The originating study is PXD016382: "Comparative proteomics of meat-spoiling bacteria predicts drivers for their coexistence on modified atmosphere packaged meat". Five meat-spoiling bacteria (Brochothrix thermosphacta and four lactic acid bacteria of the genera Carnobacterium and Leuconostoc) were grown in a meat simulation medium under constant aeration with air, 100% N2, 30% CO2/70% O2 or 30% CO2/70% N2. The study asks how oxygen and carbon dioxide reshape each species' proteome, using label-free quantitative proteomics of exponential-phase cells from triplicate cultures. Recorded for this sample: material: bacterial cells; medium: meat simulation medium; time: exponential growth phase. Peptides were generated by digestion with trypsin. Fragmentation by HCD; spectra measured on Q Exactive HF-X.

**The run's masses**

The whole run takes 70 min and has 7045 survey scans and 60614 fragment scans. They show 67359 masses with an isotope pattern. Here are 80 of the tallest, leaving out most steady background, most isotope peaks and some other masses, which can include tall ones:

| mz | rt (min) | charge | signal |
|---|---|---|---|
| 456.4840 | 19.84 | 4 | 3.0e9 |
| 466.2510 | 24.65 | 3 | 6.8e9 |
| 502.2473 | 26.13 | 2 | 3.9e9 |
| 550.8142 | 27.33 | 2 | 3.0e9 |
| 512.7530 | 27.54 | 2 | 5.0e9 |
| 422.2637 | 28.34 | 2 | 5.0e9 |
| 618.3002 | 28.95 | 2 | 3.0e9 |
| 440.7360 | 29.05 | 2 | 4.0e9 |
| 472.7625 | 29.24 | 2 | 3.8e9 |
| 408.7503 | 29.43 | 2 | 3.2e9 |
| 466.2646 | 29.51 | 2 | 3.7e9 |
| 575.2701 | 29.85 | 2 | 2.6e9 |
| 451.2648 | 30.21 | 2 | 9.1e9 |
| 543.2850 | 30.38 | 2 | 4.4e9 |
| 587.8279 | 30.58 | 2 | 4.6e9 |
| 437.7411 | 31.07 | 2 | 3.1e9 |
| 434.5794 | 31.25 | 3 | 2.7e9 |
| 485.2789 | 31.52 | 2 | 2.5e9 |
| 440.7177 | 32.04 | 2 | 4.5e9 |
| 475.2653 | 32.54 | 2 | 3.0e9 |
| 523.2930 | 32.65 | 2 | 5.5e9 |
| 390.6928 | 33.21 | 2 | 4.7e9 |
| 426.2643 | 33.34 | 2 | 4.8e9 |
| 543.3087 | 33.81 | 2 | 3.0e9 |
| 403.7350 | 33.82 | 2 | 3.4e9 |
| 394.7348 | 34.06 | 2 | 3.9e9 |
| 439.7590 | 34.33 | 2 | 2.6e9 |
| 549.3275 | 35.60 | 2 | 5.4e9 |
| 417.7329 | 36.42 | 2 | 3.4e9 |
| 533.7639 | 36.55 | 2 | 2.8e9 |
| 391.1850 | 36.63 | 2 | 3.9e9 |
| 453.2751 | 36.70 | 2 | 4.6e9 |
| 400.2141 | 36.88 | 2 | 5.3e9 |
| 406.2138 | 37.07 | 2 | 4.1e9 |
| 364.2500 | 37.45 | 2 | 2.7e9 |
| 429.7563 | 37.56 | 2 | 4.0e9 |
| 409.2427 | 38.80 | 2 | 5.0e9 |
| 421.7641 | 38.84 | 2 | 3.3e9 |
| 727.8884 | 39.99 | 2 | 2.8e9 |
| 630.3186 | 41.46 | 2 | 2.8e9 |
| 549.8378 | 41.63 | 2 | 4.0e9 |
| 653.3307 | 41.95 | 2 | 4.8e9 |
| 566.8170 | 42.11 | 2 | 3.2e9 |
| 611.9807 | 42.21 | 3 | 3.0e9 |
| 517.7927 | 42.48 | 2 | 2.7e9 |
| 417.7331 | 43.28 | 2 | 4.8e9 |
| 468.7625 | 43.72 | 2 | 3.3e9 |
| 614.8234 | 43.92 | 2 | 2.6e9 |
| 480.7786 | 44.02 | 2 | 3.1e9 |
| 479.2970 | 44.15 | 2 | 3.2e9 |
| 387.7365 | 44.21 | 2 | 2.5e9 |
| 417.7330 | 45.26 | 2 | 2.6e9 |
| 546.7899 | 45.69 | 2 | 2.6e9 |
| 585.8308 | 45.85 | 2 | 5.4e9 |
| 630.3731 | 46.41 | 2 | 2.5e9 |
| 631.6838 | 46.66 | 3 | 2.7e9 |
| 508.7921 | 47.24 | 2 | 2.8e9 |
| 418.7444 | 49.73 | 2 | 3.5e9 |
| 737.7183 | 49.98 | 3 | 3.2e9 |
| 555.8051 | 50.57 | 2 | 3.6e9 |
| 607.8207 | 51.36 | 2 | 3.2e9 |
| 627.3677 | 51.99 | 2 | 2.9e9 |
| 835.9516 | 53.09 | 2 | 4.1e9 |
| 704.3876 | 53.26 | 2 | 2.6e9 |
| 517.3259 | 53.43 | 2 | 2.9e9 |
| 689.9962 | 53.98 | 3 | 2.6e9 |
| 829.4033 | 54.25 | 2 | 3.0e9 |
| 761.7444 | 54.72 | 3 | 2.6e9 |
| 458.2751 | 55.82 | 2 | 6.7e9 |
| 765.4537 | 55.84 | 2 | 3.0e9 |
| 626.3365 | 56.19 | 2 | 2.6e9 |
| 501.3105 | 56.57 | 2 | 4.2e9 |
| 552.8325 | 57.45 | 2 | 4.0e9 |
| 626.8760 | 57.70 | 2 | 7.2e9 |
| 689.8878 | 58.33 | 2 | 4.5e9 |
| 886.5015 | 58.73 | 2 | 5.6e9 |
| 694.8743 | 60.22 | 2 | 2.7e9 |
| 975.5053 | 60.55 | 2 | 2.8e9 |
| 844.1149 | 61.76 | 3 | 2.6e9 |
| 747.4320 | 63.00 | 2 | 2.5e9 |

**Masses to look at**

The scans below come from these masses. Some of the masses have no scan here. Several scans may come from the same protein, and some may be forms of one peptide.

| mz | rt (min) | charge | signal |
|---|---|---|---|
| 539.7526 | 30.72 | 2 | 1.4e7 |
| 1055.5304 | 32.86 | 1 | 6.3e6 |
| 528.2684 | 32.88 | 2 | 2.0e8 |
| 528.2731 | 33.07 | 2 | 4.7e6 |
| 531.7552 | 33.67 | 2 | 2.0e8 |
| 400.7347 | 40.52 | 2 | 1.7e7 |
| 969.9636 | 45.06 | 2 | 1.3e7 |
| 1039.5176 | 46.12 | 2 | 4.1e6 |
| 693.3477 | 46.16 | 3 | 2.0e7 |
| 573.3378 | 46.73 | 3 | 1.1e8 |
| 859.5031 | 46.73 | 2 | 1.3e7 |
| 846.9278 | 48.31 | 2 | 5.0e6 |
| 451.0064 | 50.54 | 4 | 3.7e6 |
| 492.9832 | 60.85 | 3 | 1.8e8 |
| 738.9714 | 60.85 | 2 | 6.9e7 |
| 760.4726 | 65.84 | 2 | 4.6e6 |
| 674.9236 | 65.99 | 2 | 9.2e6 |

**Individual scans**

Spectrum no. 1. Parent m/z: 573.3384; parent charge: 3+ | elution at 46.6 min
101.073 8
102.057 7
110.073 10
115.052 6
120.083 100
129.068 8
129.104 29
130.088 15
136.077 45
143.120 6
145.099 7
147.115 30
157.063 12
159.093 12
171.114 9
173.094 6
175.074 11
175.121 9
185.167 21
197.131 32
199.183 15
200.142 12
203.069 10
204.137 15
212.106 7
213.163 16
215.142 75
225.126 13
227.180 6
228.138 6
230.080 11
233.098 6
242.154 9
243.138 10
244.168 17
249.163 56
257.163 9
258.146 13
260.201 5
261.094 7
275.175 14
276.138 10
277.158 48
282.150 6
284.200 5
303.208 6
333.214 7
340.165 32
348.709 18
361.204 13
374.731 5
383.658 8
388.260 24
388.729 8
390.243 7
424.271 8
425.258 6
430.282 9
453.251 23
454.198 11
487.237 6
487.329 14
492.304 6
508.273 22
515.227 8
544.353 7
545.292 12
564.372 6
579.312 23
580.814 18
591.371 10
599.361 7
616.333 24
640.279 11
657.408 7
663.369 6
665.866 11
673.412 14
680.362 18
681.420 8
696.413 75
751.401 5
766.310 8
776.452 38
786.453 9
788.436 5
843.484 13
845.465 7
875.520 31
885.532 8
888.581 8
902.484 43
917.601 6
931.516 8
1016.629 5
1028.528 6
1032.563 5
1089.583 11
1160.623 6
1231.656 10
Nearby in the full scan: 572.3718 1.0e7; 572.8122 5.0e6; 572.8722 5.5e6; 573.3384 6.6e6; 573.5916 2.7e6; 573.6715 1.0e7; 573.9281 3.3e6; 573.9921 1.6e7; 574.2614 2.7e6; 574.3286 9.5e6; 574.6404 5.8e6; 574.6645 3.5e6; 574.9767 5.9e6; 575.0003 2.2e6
Peaks accounted for: 147.115 (y1), 244.168 (y2), 599.361 (y5), 696.413 (y6), 348.709 (y6 2+), 843.484 (y7), 227.180 (b2), 492.304 (b4), 591.371 (b5), 776.452 (b7), 388.729 (b7 2+), 875.520 (b8), 786.453 (b14 2+), 129.104 (y1-H2O), 130.088 (y1-NH3), 199.183 (a2), 340.165 (int(PNQ)), 453.251 (int(PNQL)), 487.237 (int(FPNQ)), 101.073 (immonium Q), 110.073 (immonium H), 120.083 (immonium F)
Match: LLQHVGQVFPNQLPK (secure, 99%)
Likely interfering peptide: LYIVAAGTSYHAGLVGK, 3+, precursor 573.99. Ions: 204.137 (y2), 277.158 (b2), 303.208 (y3), 390.243 (b3), 544.353 (y6), 931.516 (y9), 1032.563 (y10), 1089.583 (y11), 1160.623 (y12), 1231.656 (y13)

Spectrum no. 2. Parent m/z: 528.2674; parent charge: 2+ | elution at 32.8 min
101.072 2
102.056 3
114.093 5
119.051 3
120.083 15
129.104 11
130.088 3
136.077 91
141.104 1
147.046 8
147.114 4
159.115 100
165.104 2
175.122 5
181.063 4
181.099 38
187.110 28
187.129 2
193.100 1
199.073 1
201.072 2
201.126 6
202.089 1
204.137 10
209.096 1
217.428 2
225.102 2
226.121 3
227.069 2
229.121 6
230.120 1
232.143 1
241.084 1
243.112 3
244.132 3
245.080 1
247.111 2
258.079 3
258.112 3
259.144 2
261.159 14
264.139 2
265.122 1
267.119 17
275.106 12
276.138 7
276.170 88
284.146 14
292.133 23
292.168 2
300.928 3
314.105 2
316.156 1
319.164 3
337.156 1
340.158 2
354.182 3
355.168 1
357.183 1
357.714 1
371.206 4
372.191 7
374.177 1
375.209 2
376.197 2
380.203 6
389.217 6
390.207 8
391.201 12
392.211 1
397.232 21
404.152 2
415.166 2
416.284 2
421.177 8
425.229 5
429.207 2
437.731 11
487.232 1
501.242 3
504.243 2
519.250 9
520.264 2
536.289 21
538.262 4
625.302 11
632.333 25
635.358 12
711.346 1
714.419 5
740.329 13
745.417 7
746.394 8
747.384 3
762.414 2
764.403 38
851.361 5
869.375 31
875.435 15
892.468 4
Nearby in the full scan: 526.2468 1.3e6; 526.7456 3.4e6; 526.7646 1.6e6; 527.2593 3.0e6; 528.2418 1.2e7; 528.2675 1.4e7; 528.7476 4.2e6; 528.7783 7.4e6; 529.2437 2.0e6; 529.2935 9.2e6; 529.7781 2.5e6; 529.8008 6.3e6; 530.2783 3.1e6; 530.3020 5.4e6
Peaks accounted for: 147.114 (y1), 261.159 (y2), 389.217 (y3), 536.289 (y4), 635.358 (y5), 764.403 (y6), 892.468 (y7), 292.133 (b2), 421.177 (b3), 129.104 (y1-H2O), 130.088 (y1-NH3), 244.132 (y2-NH3), 371.206 (y3-H2O), 372.191 (y3-NH3), 746.394 (y6-H2O), 875.435 (y7-NH3), 437.731 (y7-H2O 2+), 275.106 (b2-NH3), 404.152 (b3-NH3), 264.139 (a2), 357.183 (int(QEV)), 375.209 (int(VFQ)), 101.072 (immonium Q), 102.056 (immonium E), 120.083 (immonium F), 136.077 (immonium Y)
Match: YQEVFQNK (secure, 99%)

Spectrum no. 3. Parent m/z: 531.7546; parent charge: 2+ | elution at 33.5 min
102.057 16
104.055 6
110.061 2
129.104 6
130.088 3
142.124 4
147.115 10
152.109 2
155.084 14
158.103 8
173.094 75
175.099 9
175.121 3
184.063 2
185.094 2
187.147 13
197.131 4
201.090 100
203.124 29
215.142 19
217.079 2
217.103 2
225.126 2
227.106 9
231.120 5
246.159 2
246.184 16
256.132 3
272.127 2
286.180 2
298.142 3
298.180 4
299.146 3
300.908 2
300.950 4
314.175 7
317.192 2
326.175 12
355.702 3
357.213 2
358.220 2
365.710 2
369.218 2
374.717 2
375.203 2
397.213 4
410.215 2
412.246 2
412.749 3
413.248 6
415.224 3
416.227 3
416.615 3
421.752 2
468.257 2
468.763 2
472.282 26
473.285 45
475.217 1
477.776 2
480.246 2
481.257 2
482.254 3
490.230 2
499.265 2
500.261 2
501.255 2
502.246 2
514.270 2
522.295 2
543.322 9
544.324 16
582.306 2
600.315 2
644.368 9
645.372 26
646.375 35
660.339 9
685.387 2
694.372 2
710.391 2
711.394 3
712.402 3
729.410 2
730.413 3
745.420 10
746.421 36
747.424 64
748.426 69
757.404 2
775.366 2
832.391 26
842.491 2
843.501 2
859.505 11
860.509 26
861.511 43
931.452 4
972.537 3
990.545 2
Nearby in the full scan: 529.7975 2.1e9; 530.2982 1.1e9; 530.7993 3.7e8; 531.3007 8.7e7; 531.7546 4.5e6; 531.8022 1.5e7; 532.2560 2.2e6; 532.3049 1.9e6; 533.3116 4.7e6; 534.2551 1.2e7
Peaks accounted for: 175.121 (y1), 246.159 (y2), 375.203 (y3), 490.230 (y4), 660.339 (y6), 775.366 (y7), 832.391 (y8), 931.452 (y9), 231.120 (b2), 203.124 (a2), 102.057 (immonium E), 104.055 (immonium M)
Match: MVGDGIDEAR (probable, 90%)

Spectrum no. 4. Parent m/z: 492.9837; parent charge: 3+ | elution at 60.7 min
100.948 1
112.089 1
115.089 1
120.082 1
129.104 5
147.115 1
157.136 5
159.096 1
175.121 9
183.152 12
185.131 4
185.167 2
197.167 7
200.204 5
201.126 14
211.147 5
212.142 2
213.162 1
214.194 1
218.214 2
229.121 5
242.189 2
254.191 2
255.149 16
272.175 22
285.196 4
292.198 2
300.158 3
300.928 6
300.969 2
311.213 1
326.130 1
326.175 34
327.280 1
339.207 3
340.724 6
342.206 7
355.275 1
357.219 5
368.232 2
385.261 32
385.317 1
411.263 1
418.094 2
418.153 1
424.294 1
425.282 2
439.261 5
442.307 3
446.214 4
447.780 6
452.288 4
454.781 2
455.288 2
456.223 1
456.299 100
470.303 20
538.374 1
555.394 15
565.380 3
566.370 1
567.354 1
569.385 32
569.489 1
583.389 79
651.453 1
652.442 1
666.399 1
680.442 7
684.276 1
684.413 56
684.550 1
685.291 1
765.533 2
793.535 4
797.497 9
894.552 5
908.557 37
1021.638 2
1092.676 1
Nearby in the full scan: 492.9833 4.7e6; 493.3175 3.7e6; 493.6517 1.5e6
Peaks accounted for: 175.121 (y1), 272.175 (y2), 385.261 (y3), 456.299 (y4), 569.385 (y5), 285.196 (y5 2+), 684.413 (y6), 797.497 (y7), 894.552 (y8), 447.780 (y8 2+), 242.189 (b2), 357.219 (b3), 470.303 (b4), 583.389 (b5), 292.198 (b5 2+), 680.442 (b6), 340.724 (b6 2+), 793.535 (b7), 908.557 (b8), 454.781 (b8 2+), 1021.638 (b9), 1092.676 (b10), 255.149 (y2-NH3), 368.232 (y3-NH3), 666.399 (y6-H2O), 439.261 (y8-NH3 2+), 339.207 (b3-H2O), 452.288 (b4-H2O), 565.380 (b5-H2O), 214.194 (a2), 442.307 (a4), 555.394 (a5), 765.533 (a7), 157.136 (int(IA-CO)), 183.152 (int(LP-CO)), 185.131 (int(IA)), 201.126 (int(LD-CO)), 211.147 (int(LP)), 229.121 (int(LD)), 300.158 (int(DIA)), 326.175 (int(PLD)), 342.206 (int(LDI)), 455.288 (int(LDIL)), 112.089 (immonium R-NH3)
Match: KLDILPLDIALPR (secure, 99%)

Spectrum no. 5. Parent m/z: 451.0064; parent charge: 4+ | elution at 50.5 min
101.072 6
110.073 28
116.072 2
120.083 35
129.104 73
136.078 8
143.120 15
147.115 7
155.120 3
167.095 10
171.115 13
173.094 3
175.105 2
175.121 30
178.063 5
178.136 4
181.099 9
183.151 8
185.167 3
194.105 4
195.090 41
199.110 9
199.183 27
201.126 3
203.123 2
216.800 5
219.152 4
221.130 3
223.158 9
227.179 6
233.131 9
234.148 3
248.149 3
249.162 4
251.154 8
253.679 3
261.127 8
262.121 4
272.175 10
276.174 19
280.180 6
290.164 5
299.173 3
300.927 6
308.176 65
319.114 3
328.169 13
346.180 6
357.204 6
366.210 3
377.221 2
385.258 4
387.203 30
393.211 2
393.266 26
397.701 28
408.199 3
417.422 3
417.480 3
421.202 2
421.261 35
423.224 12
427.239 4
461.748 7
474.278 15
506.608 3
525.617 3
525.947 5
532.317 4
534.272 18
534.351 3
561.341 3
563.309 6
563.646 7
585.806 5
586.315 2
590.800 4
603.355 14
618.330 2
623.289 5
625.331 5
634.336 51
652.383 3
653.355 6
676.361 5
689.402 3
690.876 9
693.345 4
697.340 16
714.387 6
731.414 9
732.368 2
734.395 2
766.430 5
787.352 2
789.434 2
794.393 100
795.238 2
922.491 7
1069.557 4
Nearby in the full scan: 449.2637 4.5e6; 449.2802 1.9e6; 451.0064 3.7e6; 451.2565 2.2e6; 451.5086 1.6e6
Peaks accounted for: 175.121 (y1), 387.203 (y3), 194.105 (y3 2+), 534.272 (y4), 697.340 (y5), 794.393 (y6), 397.701 (y6 2+), 922.491 (y7), 461.748 (y7 2+), 1069.557 (y8), 585.806 (y9 2+), 634.336 (y10 2+), 423.224 (y10 3+), 690.876 (y11 2+), 506.608 (y12 3+), 525.617 (y13 3+), 563.309 (y14 3+), 227.179 (b2), 421.261 (b4), 534.351 (b5), 625.331 (y10-H2O 2+), 199.183 (a2), 393.266 (a4), 143.120 (int(LG-CO)), 167.095 (int(GH-CO)), 171.115 (int(LG)), 181.099 (int(PT-H2O)), 195.090 (int(GH)), 199.110 (int(PT)), 223.158 (int(HI-CO)), 233.131 (int(PY-CO)), 251.154 (int(HI)), 261.127 (int(PY)), 276.174 (int(FK)), 308.176 (int(LGH)), 328.169 (int(PTF-H2O)), 346.180 (int(PTF)), 377.221 (int(TFK)), 408.199 (int(PYF)), 474.278 (int(PTFK)), 734.395 (int(PTFKPY)), 110.073 (immonium H), 120.083 (immonium F), 136.078 (immonium Y), 525.947 (y13 3+ M+1), 563.646 (y14 3+ M+1)
Match: ILGHIPTFKPYFPDR (secure, 99%)

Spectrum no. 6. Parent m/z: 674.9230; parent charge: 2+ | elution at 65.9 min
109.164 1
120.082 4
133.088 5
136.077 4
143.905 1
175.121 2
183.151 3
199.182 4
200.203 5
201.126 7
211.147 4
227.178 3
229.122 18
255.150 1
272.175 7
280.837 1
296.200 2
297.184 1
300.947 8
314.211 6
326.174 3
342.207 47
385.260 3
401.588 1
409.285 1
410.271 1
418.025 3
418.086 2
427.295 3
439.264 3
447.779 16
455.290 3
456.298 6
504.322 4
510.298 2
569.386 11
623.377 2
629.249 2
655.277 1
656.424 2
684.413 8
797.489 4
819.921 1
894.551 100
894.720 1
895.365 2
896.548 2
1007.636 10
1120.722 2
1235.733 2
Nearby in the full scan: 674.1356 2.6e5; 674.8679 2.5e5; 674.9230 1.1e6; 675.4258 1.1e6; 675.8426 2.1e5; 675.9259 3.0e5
Against scan 4, this peptide measures about 128.10 Da lighter. The peaks in common include scan 4's y1, y2, y3, y4, y5, y6, y8 and y8 2+. Moved by the same mass: that scan's b3 to 229.122 (b2 here), b4 to 342.207 (b3 here), b5 to 455.290 (b4 here).
Peaks accounted for: 175.121 (y1), 272.175 (y2), 385.260 (y3), 456.298 (y4), 569.386 (y5), 684.413 (y6), 894.551 (y8), 447.779 (y8 2+), 1007.636 (y9), 504.322 (y9 2+), 1120.722 (y10), 229.122 (b2), 342.207 (b3), 455.290 (b4), 255.150 (y2-NH3), 201.126 (a2), 314.211 (a3), 427.295 (a4), 183.151 (int(LP-CO)), 199.182 (int(IL-CO)), 211.147 (int(LP)), 227.178 (int(IL)), 326.174 (int(PLD)), 510.298 (int(PLDIA))
Match: LDILPLDIALPR (secure, 99%)

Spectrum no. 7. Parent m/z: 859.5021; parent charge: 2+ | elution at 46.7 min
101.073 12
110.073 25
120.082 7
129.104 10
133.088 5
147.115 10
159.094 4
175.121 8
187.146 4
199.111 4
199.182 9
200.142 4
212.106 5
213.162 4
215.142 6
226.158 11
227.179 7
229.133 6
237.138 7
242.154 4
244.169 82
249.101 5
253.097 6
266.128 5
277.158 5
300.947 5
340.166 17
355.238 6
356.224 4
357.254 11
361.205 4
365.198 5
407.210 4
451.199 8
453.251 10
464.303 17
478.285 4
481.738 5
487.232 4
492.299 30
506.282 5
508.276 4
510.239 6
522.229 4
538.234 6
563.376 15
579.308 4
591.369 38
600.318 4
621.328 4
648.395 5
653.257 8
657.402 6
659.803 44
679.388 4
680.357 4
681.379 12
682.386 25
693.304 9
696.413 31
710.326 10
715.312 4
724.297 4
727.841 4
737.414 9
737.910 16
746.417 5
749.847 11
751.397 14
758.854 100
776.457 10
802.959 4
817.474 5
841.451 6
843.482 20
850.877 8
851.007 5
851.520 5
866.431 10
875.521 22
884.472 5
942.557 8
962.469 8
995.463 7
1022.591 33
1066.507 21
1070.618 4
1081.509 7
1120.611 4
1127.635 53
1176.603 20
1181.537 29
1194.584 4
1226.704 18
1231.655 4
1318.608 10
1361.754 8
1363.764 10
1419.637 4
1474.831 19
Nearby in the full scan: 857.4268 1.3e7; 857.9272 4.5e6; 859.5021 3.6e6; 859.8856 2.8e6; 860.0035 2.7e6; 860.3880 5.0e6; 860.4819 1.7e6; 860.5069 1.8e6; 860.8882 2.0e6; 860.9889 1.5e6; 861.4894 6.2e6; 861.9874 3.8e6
The same neutral mass as scan 1, at another charge and at about the same time. Recurring here: that scan's b4, b5, b7, b8, y1, y2, y6 and y7.
Peaks accounted for: 147.115 (y1), 244.169 (y2), 357.254 (y3), 696.413 (y6), 843.482 (y7), 942.557 (y8), 1070.618 (y9), 1127.635 (y10), 1226.704 (y11), 1363.764 (y12), 682.386 (y12 2+), 746.417 (y13 2+), 802.959 (y14 2+), 227.179 (b2), 355.238 (b3), 492.299 (b4), 591.369 (b5), 648.395 (b6), 776.457 (b7), 875.521 (b8), 1022.591 (b9), 1361.754 (b12), 681.379 (b12 2+), 1474.831 (b13), 129.104 (y1-H2O), 226.158 (y2-H2O), 679.388 (y6-NH3), 199.182 (a2), 464.303 (a4), 563.376 (a5), 212.106 (int(PN)), 237.138 (int(HV)), 242.154 (int(LQ)), 266.128 (int(QH)), 340.166 (int(PNQ)), 365.198 (int(QHV)), 453.251 (int(PNQL)), 478.285 (int(LQHV)), 487.232 (int(FPNQ)), 101.073 (immonium Q), 110.073 (immonium H), 120.082 (immonium F)
Match: LLQHVGQVFPNQLPK (secure, 99%)
Likely interfering peptide: SDPTHDAEDATAFWR, 2+, precursor 859.89. Ions: 175.121 (y1), 361.205 (y2), 508.276 (y3), 538.234 (b5), 579.308 (y4), 653.257 (b6), 680.357 (y5), 724.297 (b7), 751.397 (y6), 866.431 (y7), 1066.507 (y9), 1181.537 (y10)

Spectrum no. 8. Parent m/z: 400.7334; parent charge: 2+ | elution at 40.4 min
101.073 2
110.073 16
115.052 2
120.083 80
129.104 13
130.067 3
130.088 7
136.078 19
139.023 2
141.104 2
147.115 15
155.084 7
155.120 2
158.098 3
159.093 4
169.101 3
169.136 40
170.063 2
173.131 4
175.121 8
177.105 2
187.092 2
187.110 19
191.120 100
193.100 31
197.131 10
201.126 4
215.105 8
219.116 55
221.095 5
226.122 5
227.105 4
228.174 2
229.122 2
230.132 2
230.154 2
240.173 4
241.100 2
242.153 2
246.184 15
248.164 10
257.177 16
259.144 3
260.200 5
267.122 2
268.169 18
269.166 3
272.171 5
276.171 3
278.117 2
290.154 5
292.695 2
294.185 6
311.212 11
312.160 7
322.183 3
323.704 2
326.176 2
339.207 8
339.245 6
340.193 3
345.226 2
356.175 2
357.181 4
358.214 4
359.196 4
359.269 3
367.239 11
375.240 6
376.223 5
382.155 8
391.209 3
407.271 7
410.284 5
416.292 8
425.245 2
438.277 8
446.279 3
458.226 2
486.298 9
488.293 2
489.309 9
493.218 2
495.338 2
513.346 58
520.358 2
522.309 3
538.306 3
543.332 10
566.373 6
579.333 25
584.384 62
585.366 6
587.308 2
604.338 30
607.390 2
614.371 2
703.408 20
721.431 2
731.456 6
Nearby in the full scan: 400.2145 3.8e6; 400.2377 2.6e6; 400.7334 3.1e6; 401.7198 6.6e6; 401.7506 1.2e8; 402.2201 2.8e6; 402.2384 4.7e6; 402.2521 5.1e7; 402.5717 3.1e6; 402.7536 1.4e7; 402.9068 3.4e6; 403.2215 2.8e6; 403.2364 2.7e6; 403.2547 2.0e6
Peaks accounted for: 147.115 (y1), 248.164 (y2), 376.223 (y3), 489.309 (y4), 604.338 (y5), 703.408 (y6), 197.131 (b2), 312.160 (b3), 425.245 (b4), 129.104 (y1-H2O), 130.088 (y1-NH3), 230.154 (y2-H2O), 358.214 (y3-H2O), 359.196 (y3-NH3), 587.308 (y5-NH3), 169.136 (a2), 101.073 (immonium Q)
Match: PVDIQTK (secure, 99%)

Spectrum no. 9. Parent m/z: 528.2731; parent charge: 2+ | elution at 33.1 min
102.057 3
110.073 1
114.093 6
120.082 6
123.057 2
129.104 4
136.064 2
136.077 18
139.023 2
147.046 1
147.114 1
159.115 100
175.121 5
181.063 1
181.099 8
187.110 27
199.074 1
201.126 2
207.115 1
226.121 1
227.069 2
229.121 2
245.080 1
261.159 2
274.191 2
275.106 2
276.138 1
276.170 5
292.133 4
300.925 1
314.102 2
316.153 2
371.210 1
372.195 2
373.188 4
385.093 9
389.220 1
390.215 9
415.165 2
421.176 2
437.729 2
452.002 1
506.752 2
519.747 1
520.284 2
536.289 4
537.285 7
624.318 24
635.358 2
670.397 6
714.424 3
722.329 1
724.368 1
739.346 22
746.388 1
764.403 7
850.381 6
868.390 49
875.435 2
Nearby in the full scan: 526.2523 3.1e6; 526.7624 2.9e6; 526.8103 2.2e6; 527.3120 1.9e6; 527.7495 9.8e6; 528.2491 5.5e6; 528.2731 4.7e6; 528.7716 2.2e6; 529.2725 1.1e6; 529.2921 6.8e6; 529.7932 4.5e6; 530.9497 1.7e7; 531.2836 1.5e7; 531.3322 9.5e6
The same precursor as scan 2 and at about the same time. Shared peaks include scan 2's b2, b3, y1, y2, y3, y4, y5 and y6.
Peaks accounted for: 147.114 (y1), 261.159 (y2), 389.220 (y3), 536.289 (y4), 635.358 (y5), 764.403 (y6), 292.133 (b2), 421.176 (b3), 129.104 (y1-H2O), 371.210 (y3-H2O), 372.195 (y3-NH3), 746.388 (y6-H2O), 875.435 (y7-NH3), 437.729 (y7-H2O 2+), 275.106 (b2-NH3), 102.057 (immonium E), 120.082 (immonium F), 136.077 (immonium Y)
Match: YQEVFQNK (probable, 90%)
Likely interfering peptide: SVEDSFNTR, 2+, precursor 527.75. Ions: 175.121 (y1), 187.110 (b2), 276.170 (y2), 316.153 (b3), 390.215 (y3), 537.285 (y4), 624.318 (y5), 739.346 (y6), 868.390 (y7)

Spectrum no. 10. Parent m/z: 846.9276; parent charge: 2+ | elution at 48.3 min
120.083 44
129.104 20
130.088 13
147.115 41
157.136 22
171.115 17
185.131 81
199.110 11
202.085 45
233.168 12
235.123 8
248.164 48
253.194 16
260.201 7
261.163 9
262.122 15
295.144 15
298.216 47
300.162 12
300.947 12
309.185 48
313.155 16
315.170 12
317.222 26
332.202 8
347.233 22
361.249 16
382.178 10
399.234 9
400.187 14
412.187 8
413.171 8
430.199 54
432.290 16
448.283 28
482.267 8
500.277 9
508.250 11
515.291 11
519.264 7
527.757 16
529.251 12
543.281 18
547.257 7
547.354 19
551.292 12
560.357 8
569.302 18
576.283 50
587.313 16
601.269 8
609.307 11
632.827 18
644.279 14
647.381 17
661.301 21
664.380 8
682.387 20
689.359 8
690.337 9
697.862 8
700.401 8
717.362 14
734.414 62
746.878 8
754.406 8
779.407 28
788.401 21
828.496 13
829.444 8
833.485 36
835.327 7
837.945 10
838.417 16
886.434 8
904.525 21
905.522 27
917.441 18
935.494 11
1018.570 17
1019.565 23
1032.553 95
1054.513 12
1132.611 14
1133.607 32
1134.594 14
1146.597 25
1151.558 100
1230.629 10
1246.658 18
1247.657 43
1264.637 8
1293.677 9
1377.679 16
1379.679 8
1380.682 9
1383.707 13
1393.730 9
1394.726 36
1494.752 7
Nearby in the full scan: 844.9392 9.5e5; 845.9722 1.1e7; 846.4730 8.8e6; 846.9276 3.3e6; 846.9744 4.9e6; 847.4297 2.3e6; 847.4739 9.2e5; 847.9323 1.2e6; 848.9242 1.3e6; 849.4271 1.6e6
Peaks accounted for: 147.115 (y1), 508.250 (y4), 779.407 (y7), 935.494 (y9), 1032.553 (y10), 1146.597 (y11), 1293.677 (y12), 1494.752 (y14), 199.110 (b2), 313.155 (b3), 400.187 (b4), 547.257 (b5), 661.301 (b6), 129.104 (y1-H2O), 130.088 (y1-NH3), 295.144 (b3-H2O), 382.178 (b4-H2O), 529.251 (b5-H2O), 644.279 (b6-NH3), 171.115 (a2), 519.264 (a5), 838.417 (prec-NH3 2+), 120.083 (immonium F)
Match: PTNSFNPGVGLTTMEK (secure, 99%)

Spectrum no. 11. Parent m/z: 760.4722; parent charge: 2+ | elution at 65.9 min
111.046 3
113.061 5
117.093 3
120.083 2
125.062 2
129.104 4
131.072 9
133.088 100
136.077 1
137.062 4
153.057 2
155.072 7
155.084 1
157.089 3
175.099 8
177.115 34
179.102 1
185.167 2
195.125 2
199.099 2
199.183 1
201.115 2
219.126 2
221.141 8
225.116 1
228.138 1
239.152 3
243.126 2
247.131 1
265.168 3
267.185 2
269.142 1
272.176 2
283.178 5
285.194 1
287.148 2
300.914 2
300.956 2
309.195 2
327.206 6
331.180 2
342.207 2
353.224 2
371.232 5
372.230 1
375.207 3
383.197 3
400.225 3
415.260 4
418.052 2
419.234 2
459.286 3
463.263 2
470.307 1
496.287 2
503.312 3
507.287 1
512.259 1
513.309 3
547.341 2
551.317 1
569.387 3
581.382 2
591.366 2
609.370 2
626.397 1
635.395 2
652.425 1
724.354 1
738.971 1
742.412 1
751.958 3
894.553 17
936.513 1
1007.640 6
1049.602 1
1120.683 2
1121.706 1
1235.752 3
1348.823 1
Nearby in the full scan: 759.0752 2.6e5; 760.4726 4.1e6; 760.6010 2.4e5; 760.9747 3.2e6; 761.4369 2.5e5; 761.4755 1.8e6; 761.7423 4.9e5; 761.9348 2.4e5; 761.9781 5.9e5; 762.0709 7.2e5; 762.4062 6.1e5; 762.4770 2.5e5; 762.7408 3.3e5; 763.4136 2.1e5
Peaks accounted for: 272.176 (y2), 569.387 (y5), 894.553 (y8), 1007.640 (y9), 1235.752 (y11), 285.194 (b2), 400.225 (b3), 513.309 (b4), 626.397 (b5), 267.185 (b2-H2O), 383.197 (b3-NH3), 496.287 (b4-NH3), 609.370 (b5-NH3), 353.224 (b6-H2O 2+), 372.230 (a3), 751.958 (prec-NH3 2+)
Match: (+43.01)-KLDILPLDIALPR (outside chance, 35%)

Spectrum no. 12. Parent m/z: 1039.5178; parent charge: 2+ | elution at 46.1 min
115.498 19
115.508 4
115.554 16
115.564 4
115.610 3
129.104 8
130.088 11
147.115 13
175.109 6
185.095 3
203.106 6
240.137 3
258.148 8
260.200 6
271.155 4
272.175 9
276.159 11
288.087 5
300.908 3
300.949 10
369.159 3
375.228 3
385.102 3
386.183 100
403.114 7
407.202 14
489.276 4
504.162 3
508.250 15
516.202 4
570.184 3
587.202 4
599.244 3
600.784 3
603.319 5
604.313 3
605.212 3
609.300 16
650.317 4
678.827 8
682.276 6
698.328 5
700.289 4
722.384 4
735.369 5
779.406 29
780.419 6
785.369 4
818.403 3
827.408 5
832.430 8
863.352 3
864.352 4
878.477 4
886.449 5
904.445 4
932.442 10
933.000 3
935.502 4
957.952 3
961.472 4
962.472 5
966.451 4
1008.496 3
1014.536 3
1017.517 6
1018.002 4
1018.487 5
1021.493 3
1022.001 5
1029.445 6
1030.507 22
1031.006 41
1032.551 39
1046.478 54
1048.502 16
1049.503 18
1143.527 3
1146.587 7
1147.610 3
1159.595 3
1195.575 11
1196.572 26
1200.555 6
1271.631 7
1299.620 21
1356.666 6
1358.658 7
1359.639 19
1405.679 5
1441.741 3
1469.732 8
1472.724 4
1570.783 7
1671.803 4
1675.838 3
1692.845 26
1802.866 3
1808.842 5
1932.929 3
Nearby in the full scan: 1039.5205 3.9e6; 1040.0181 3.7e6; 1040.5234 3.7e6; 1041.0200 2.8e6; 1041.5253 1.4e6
Compared with scan 10, this peptide measures about 385.18 Da heavier. Recurring here: that scan's y1, y4, y7, y9, y10 and y11. Moved by the same mass: that scan's b3 to 698.328 (b6 here), b4 to 785.369 (b7 here), b5 to 932.442 (b8 here), b6 to 1046.478 (b9 here).
Peaks accounted for: 147.115 (y1), 276.159 (y2), 407.202 (y3), 508.250 (y4), 609.300 (y5), 722.384 (y6), 779.406 (y7), 878.477 (y8), 935.502 (y9), 1032.551 (y10), 1146.587 (y11), 1692.845 (y16), 904.445 (y17 2+), 961.472 (y18 2+), 271.155 (b2), 386.183 (b3), 698.328 (b6), 785.369 (b7), 932.442 (b8), 1046.478 (b9), 1143.527 (b10), 1200.555 (b11), 600.784 (b11 2+), 1299.620 (b12), 650.317 (b12 2+), 678.827 (b13 2+), 1469.732 (b14), 735.369 (b14 2+), 1570.783 (b15), 1802.866 (b17), 129.104 (y1-H2O), 130.088 (y1-NH3), 258.148 (y2-H2O), 1014.536 (y10-H2O), 369.159 (b3-NH3), 1029.445 (b9-NH3), 827.408 (b16-H2O 2+), 957.952 (b18-NH3 2+), 1018.487 (a9), 1271.631 (a12), 1441.741 (a14), 1030.507 (prec-H2O 2+), 1031.006 (prec-NH3 2+), 175.109 (int(TT-CO)), 185.095 (int(TT-H2O)), 203.106 (int(TT))
Match: RNDPTNSFNPGVGLTTMEK (secure, 99%)

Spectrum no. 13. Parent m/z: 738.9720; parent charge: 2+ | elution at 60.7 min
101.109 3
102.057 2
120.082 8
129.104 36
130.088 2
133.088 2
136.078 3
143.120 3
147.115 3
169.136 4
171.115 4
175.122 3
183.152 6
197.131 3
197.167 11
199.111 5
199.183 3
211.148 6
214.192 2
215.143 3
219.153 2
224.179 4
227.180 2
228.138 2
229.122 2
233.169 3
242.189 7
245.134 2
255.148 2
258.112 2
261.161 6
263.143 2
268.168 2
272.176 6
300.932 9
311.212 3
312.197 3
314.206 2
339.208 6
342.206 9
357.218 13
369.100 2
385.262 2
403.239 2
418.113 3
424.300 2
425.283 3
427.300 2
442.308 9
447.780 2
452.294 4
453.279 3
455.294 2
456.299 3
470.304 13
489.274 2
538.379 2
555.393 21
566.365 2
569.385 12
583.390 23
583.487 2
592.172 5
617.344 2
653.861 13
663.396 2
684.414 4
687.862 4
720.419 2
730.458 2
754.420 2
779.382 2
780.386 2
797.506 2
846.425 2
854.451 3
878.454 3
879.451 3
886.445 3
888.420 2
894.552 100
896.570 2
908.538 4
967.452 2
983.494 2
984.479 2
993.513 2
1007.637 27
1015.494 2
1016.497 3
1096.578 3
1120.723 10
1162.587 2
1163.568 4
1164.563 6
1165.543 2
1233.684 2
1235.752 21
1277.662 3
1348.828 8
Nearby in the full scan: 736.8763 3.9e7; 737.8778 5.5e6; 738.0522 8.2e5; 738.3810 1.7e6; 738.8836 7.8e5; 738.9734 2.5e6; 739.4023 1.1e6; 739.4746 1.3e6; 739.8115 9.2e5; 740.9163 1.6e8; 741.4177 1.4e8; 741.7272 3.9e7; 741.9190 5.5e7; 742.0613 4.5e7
The same neutral mass as scan 4, in a different charge state and at about the same time. The peaks in common include that scan's y2, y3, y4, y5, y6, y7, y8 and y8 2+.
Peaks accounted for: 175.122 (y1), 272.176 (y2), 385.262 (y3), 456.299 (y4), 569.385 (y5), 684.414 (y6), 797.506 (y7), 894.552 (y8), 447.780 (y8 2+), 1007.637 (y9), 1120.723 (y10), 1235.752 (y11), 1348.828 (y12), 242.189 (b2), 357.218 (b3), 470.304 (b4), 583.390 (b5), 255.148 (y2-NH3), 224.179 (b2-H2O), 339.208 (b3-H2O), 452.294 (b4-H2O), 453.279 (b4-NH3), 566.365 (b5-NH3), 101.109 (a1), 214.192 (a2), 442.308 (a4), 555.393 (a5), 730.458 (prec-NH3 2+), 183.152 (int(LP-CO)), 199.183 (int(IL-CO)), 211.148 (int(LP)), 227.180 (int(IL)), 229.122 (int(LD)), 342.206 (int(LDI)), 455.294 (int(LDIL))
Match: KLDILPLDIALPR (secure, 99%)
Likely interfering peptide: LGEHNIDVLEGNEQFINAAK, 3+, precursor 737.72. Ions: 147.115 (y1), 171.115 (b2), 403.239 (y4), 663.396 (y6), 779.382 (b7), 878.454 (b8)

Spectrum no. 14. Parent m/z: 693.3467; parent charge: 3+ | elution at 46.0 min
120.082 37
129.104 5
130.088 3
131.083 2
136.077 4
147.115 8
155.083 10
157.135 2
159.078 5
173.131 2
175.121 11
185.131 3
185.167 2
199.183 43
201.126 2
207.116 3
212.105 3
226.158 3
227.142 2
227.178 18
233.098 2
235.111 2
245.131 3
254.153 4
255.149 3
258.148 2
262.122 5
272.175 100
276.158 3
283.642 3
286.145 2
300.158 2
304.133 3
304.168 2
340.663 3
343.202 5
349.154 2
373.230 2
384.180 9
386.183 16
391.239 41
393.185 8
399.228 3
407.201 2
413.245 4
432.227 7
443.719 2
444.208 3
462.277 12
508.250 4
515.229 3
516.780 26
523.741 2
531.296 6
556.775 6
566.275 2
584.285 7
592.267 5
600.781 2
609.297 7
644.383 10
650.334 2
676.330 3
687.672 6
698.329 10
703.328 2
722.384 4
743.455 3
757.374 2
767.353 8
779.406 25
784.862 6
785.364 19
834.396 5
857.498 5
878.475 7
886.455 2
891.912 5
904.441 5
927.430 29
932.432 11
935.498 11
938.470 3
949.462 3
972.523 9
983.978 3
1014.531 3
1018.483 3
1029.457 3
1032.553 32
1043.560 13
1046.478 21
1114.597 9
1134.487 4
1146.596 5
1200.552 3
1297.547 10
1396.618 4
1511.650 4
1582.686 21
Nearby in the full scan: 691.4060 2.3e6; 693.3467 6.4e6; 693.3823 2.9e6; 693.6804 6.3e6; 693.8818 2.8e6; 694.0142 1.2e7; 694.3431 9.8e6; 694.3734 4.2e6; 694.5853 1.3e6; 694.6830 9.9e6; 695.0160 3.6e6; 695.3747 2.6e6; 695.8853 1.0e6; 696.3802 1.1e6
Same neutral mass as scan 12, at another charge and at about the same time. The peaks in common include scan 12's y5, y6, y7, y8, y9, y10, y11 and y17 2+.
Peaks accounted for: 147.115 (y1), 276.158 (y2), 407.201 (y3), 508.250 (y4), 609.297 (y5), 722.384 (y6), 779.406 (y7), 878.475 (y8), 935.498 (y9), 1032.553 (y10), 516.780 (y10 2+), 1146.596 (y11), 904.441 (y17 2+), 386.183 (b3), 584.285 (b5), 698.329 (b6), 785.364 (b7), 393.185 (b7 2+), 932.432 (b8), 1046.478 (b9), 523.741 (b9 2+), 1200.552 (b11), 600.781 (b11 2+), 129.104 (y1-H2O), 130.088 (y1-NH3), 258.148 (y2-H2O), 592.267 (y5-NH3), 1014.531 (y10-H2O), 566.275 (b5-H2O), 283.642 (b5-H2O 2+), 340.663 (b6-H2O 2+), 767.353 (b7-H2O), 384.180 (b7-H2O 2+), 1029.457 (b9-NH3), 515.229 (b9-NH3 2+), 1018.483 (a9), 687.672 (prec-NH3 3+), 254.153 (int(PGV)), 349.154 (int(NSF)), 120.082 (immonium F)
Match: RNDPTNSFNPGVGLTTMEK (secure, 99%)
Likely interfering peptide: SALAADNVLVQER, 2+, precursor 693.38. Ions: 159.078 (b2), 175.121 (y1), 343.202 (b4), 432.227 (y3), 531.296 (y4), 644.383 (y5), 743.455 (y6), 857.498 (y7), 972.523 (y8), 1043.560 (y9), 1114.597 (y10)

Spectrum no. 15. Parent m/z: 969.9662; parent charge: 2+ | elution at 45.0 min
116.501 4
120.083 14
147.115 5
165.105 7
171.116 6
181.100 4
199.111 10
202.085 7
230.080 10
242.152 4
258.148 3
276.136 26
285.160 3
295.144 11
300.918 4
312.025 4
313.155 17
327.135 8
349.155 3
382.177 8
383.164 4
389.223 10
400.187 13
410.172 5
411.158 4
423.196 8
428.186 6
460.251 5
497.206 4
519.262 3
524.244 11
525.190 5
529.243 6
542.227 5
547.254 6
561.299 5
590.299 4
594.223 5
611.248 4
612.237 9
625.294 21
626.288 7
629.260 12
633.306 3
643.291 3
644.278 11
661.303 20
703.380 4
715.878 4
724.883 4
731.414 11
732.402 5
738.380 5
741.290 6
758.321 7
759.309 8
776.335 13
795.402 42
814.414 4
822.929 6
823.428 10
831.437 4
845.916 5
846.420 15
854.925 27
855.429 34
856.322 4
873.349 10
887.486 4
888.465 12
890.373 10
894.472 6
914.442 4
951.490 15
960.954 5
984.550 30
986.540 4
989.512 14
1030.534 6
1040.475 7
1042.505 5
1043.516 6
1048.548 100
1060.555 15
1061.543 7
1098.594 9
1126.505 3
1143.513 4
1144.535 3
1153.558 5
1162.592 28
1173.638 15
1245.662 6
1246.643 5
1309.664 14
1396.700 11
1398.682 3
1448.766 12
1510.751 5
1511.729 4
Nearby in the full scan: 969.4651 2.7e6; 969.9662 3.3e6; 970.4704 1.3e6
Peaks accounted for: 147.115 (y1), 423.196 (y3), 524.244 (y4), 625.294 (y5), 738.380 (y6), 795.402 (y7), 894.472 (y8), 951.490 (y9), 1048.548 (y10), 1162.592 (y11), 1309.664 (y12), 1396.700 (y13), 1510.751 (y14), 854.925 (y16 2+), 230.080 (b2), 327.135 (b3), 428.186 (b4), 542.227 (b5), 629.260 (b6), 776.335 (b7), 890.373 (b8), 1143.513 (b11), 258.148 (y2-H2O), 561.299 (y5-CH4SO), 984.550 (y10-CH4SO), 1030.534 (y10-H2O), 1098.594 (y11-CH4SO), 1245.662 (y12-CH4SO), 822.929 (y16-CH4SO 2+), 845.916 (y16-H2O 2+), 410.172 (b4-H2O), 411.158 (b4-NH3), 611.248 (b6-H2O), 612.237 (b6-NH3), 758.321 (b7-H2O), 759.309 (b7-NH3), 873.349 (b8-NH3), 202.085 (a2), 400.187 (a4), 960.954 (prec-NH3 2+), 171.116 (int(GL)), 181.100 (int(PT-H2O)), 199.111 (int(PT)), 295.144 (int(PTN-H2O)), 313.155 (int(PTN)), 349.155 (int(NSF)), 547.254 (int(PTNSF)), 661.303 (int(PTNSFN)), 120.083 (immonium F), 823.428 (y16-CH4SO 2+ M+1), 846.420 (y16-H2O 2+ M+1), 855.429 (y16 2+ M+1)
Match: NDPTNSFNPGVGLTTM(+15.99)EK isolated at M+1 (secure, 99%)

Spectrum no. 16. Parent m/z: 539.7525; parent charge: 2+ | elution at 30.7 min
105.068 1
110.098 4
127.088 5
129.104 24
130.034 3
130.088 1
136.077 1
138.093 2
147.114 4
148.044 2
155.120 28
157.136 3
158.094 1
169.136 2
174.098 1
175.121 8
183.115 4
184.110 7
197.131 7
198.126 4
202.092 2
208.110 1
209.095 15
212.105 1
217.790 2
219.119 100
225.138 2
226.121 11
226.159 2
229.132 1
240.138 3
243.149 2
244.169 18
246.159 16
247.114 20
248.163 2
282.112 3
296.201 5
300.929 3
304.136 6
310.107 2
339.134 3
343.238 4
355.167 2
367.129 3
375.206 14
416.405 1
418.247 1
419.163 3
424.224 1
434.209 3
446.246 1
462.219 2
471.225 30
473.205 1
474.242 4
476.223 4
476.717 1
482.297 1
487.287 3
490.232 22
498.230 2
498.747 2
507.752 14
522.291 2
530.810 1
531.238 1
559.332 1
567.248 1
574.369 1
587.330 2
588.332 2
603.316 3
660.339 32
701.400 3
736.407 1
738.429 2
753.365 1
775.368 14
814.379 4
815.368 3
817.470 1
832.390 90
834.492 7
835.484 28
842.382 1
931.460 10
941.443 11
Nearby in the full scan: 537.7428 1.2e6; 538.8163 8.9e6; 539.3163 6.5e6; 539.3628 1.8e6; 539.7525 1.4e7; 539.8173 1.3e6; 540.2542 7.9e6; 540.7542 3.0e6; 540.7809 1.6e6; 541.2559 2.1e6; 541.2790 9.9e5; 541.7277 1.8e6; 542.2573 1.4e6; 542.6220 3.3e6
Compared with scan 3, this peptide measures about 16.00 Da heavier. Recurring here: that scan's y1, y2, y3, y4, y6, y7, y8 and y9. Moved by the same mass: that scan's b2 to 247.114.
Peaks accounted for: 175.121 (y1), 246.159 (y2), 375.206 (y3), 490.232 (y4), 603.316 (y5), 660.339 (y6), 775.368 (y7), 832.390 (y8), 931.460 (y9), 247.114 (b2), 304.136 (b3), 419.163 (b4), 158.094 (y1-NH3), 229.132 (y2-NH3), 473.205 (y4-NH3), 814.379 (y8-H2O), 815.368 (y8-NH3), 183.115 (b2-CH4SO), 240.138 (b3-CH4SO), 355.167 (b4-CH4SO), 219.119 (a2), 507.752 (prec-CH4SO 2+), 531.238 (prec-NH3 2+)
Match: M(+15.99)VGDGIDEAR (secure, 99%)

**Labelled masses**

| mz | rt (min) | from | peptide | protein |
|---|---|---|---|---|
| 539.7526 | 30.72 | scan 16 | M(+15.99)VGDGIDEAR | dld |
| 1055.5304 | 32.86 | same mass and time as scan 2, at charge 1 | YQEVFQNK | dld |
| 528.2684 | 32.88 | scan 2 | YQEVFQNK | dld |
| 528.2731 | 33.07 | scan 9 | YQEVFQNK | dld |
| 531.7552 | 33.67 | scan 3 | MVGDGIDEAR | dld |
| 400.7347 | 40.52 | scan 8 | PVDIQTK | gyrB |
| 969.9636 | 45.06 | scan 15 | NDPTNSFNPGVGLTTM(+15.99)EK isolated at M+1 | dld |
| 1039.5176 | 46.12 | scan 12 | RNDPTNSFNPGVGLTTMEK | dld |
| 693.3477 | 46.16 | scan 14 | RNDPTNSFNPGVGLTTMEK | dld |
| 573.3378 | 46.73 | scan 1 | LLQHVGQVFPNQLPK | dld |
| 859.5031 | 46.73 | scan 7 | LLQHVGQVFPNQLPK | dld |
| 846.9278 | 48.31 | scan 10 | PTNSFNPGVGLTTMEK | dld |
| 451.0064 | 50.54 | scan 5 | ILGHIPTFKPYFPDR | dld |
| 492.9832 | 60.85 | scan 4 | KLDILPLDIALPR | dld |
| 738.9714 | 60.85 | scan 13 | KLDILPLDIALPR | dld |
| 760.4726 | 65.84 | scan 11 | (+43.01)-KLDILPLDIALPR (only a guess) | dld, if the peptide is right |
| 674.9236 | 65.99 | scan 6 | LDILPLDIALPR | dld |

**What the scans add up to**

- Scans 1, 2, 3, 4, 5, 6, 7, 9, 10, 12, 13, 14, 15 and 16: 9 peptides of Quinone-dependent D-lactate dehydrogenase (dld, A0A9Q3SYC7). These scans cover residues 341-370, 387-396, 435-455 and 538-556 of its 561 residues. Scan 11 may belong here too.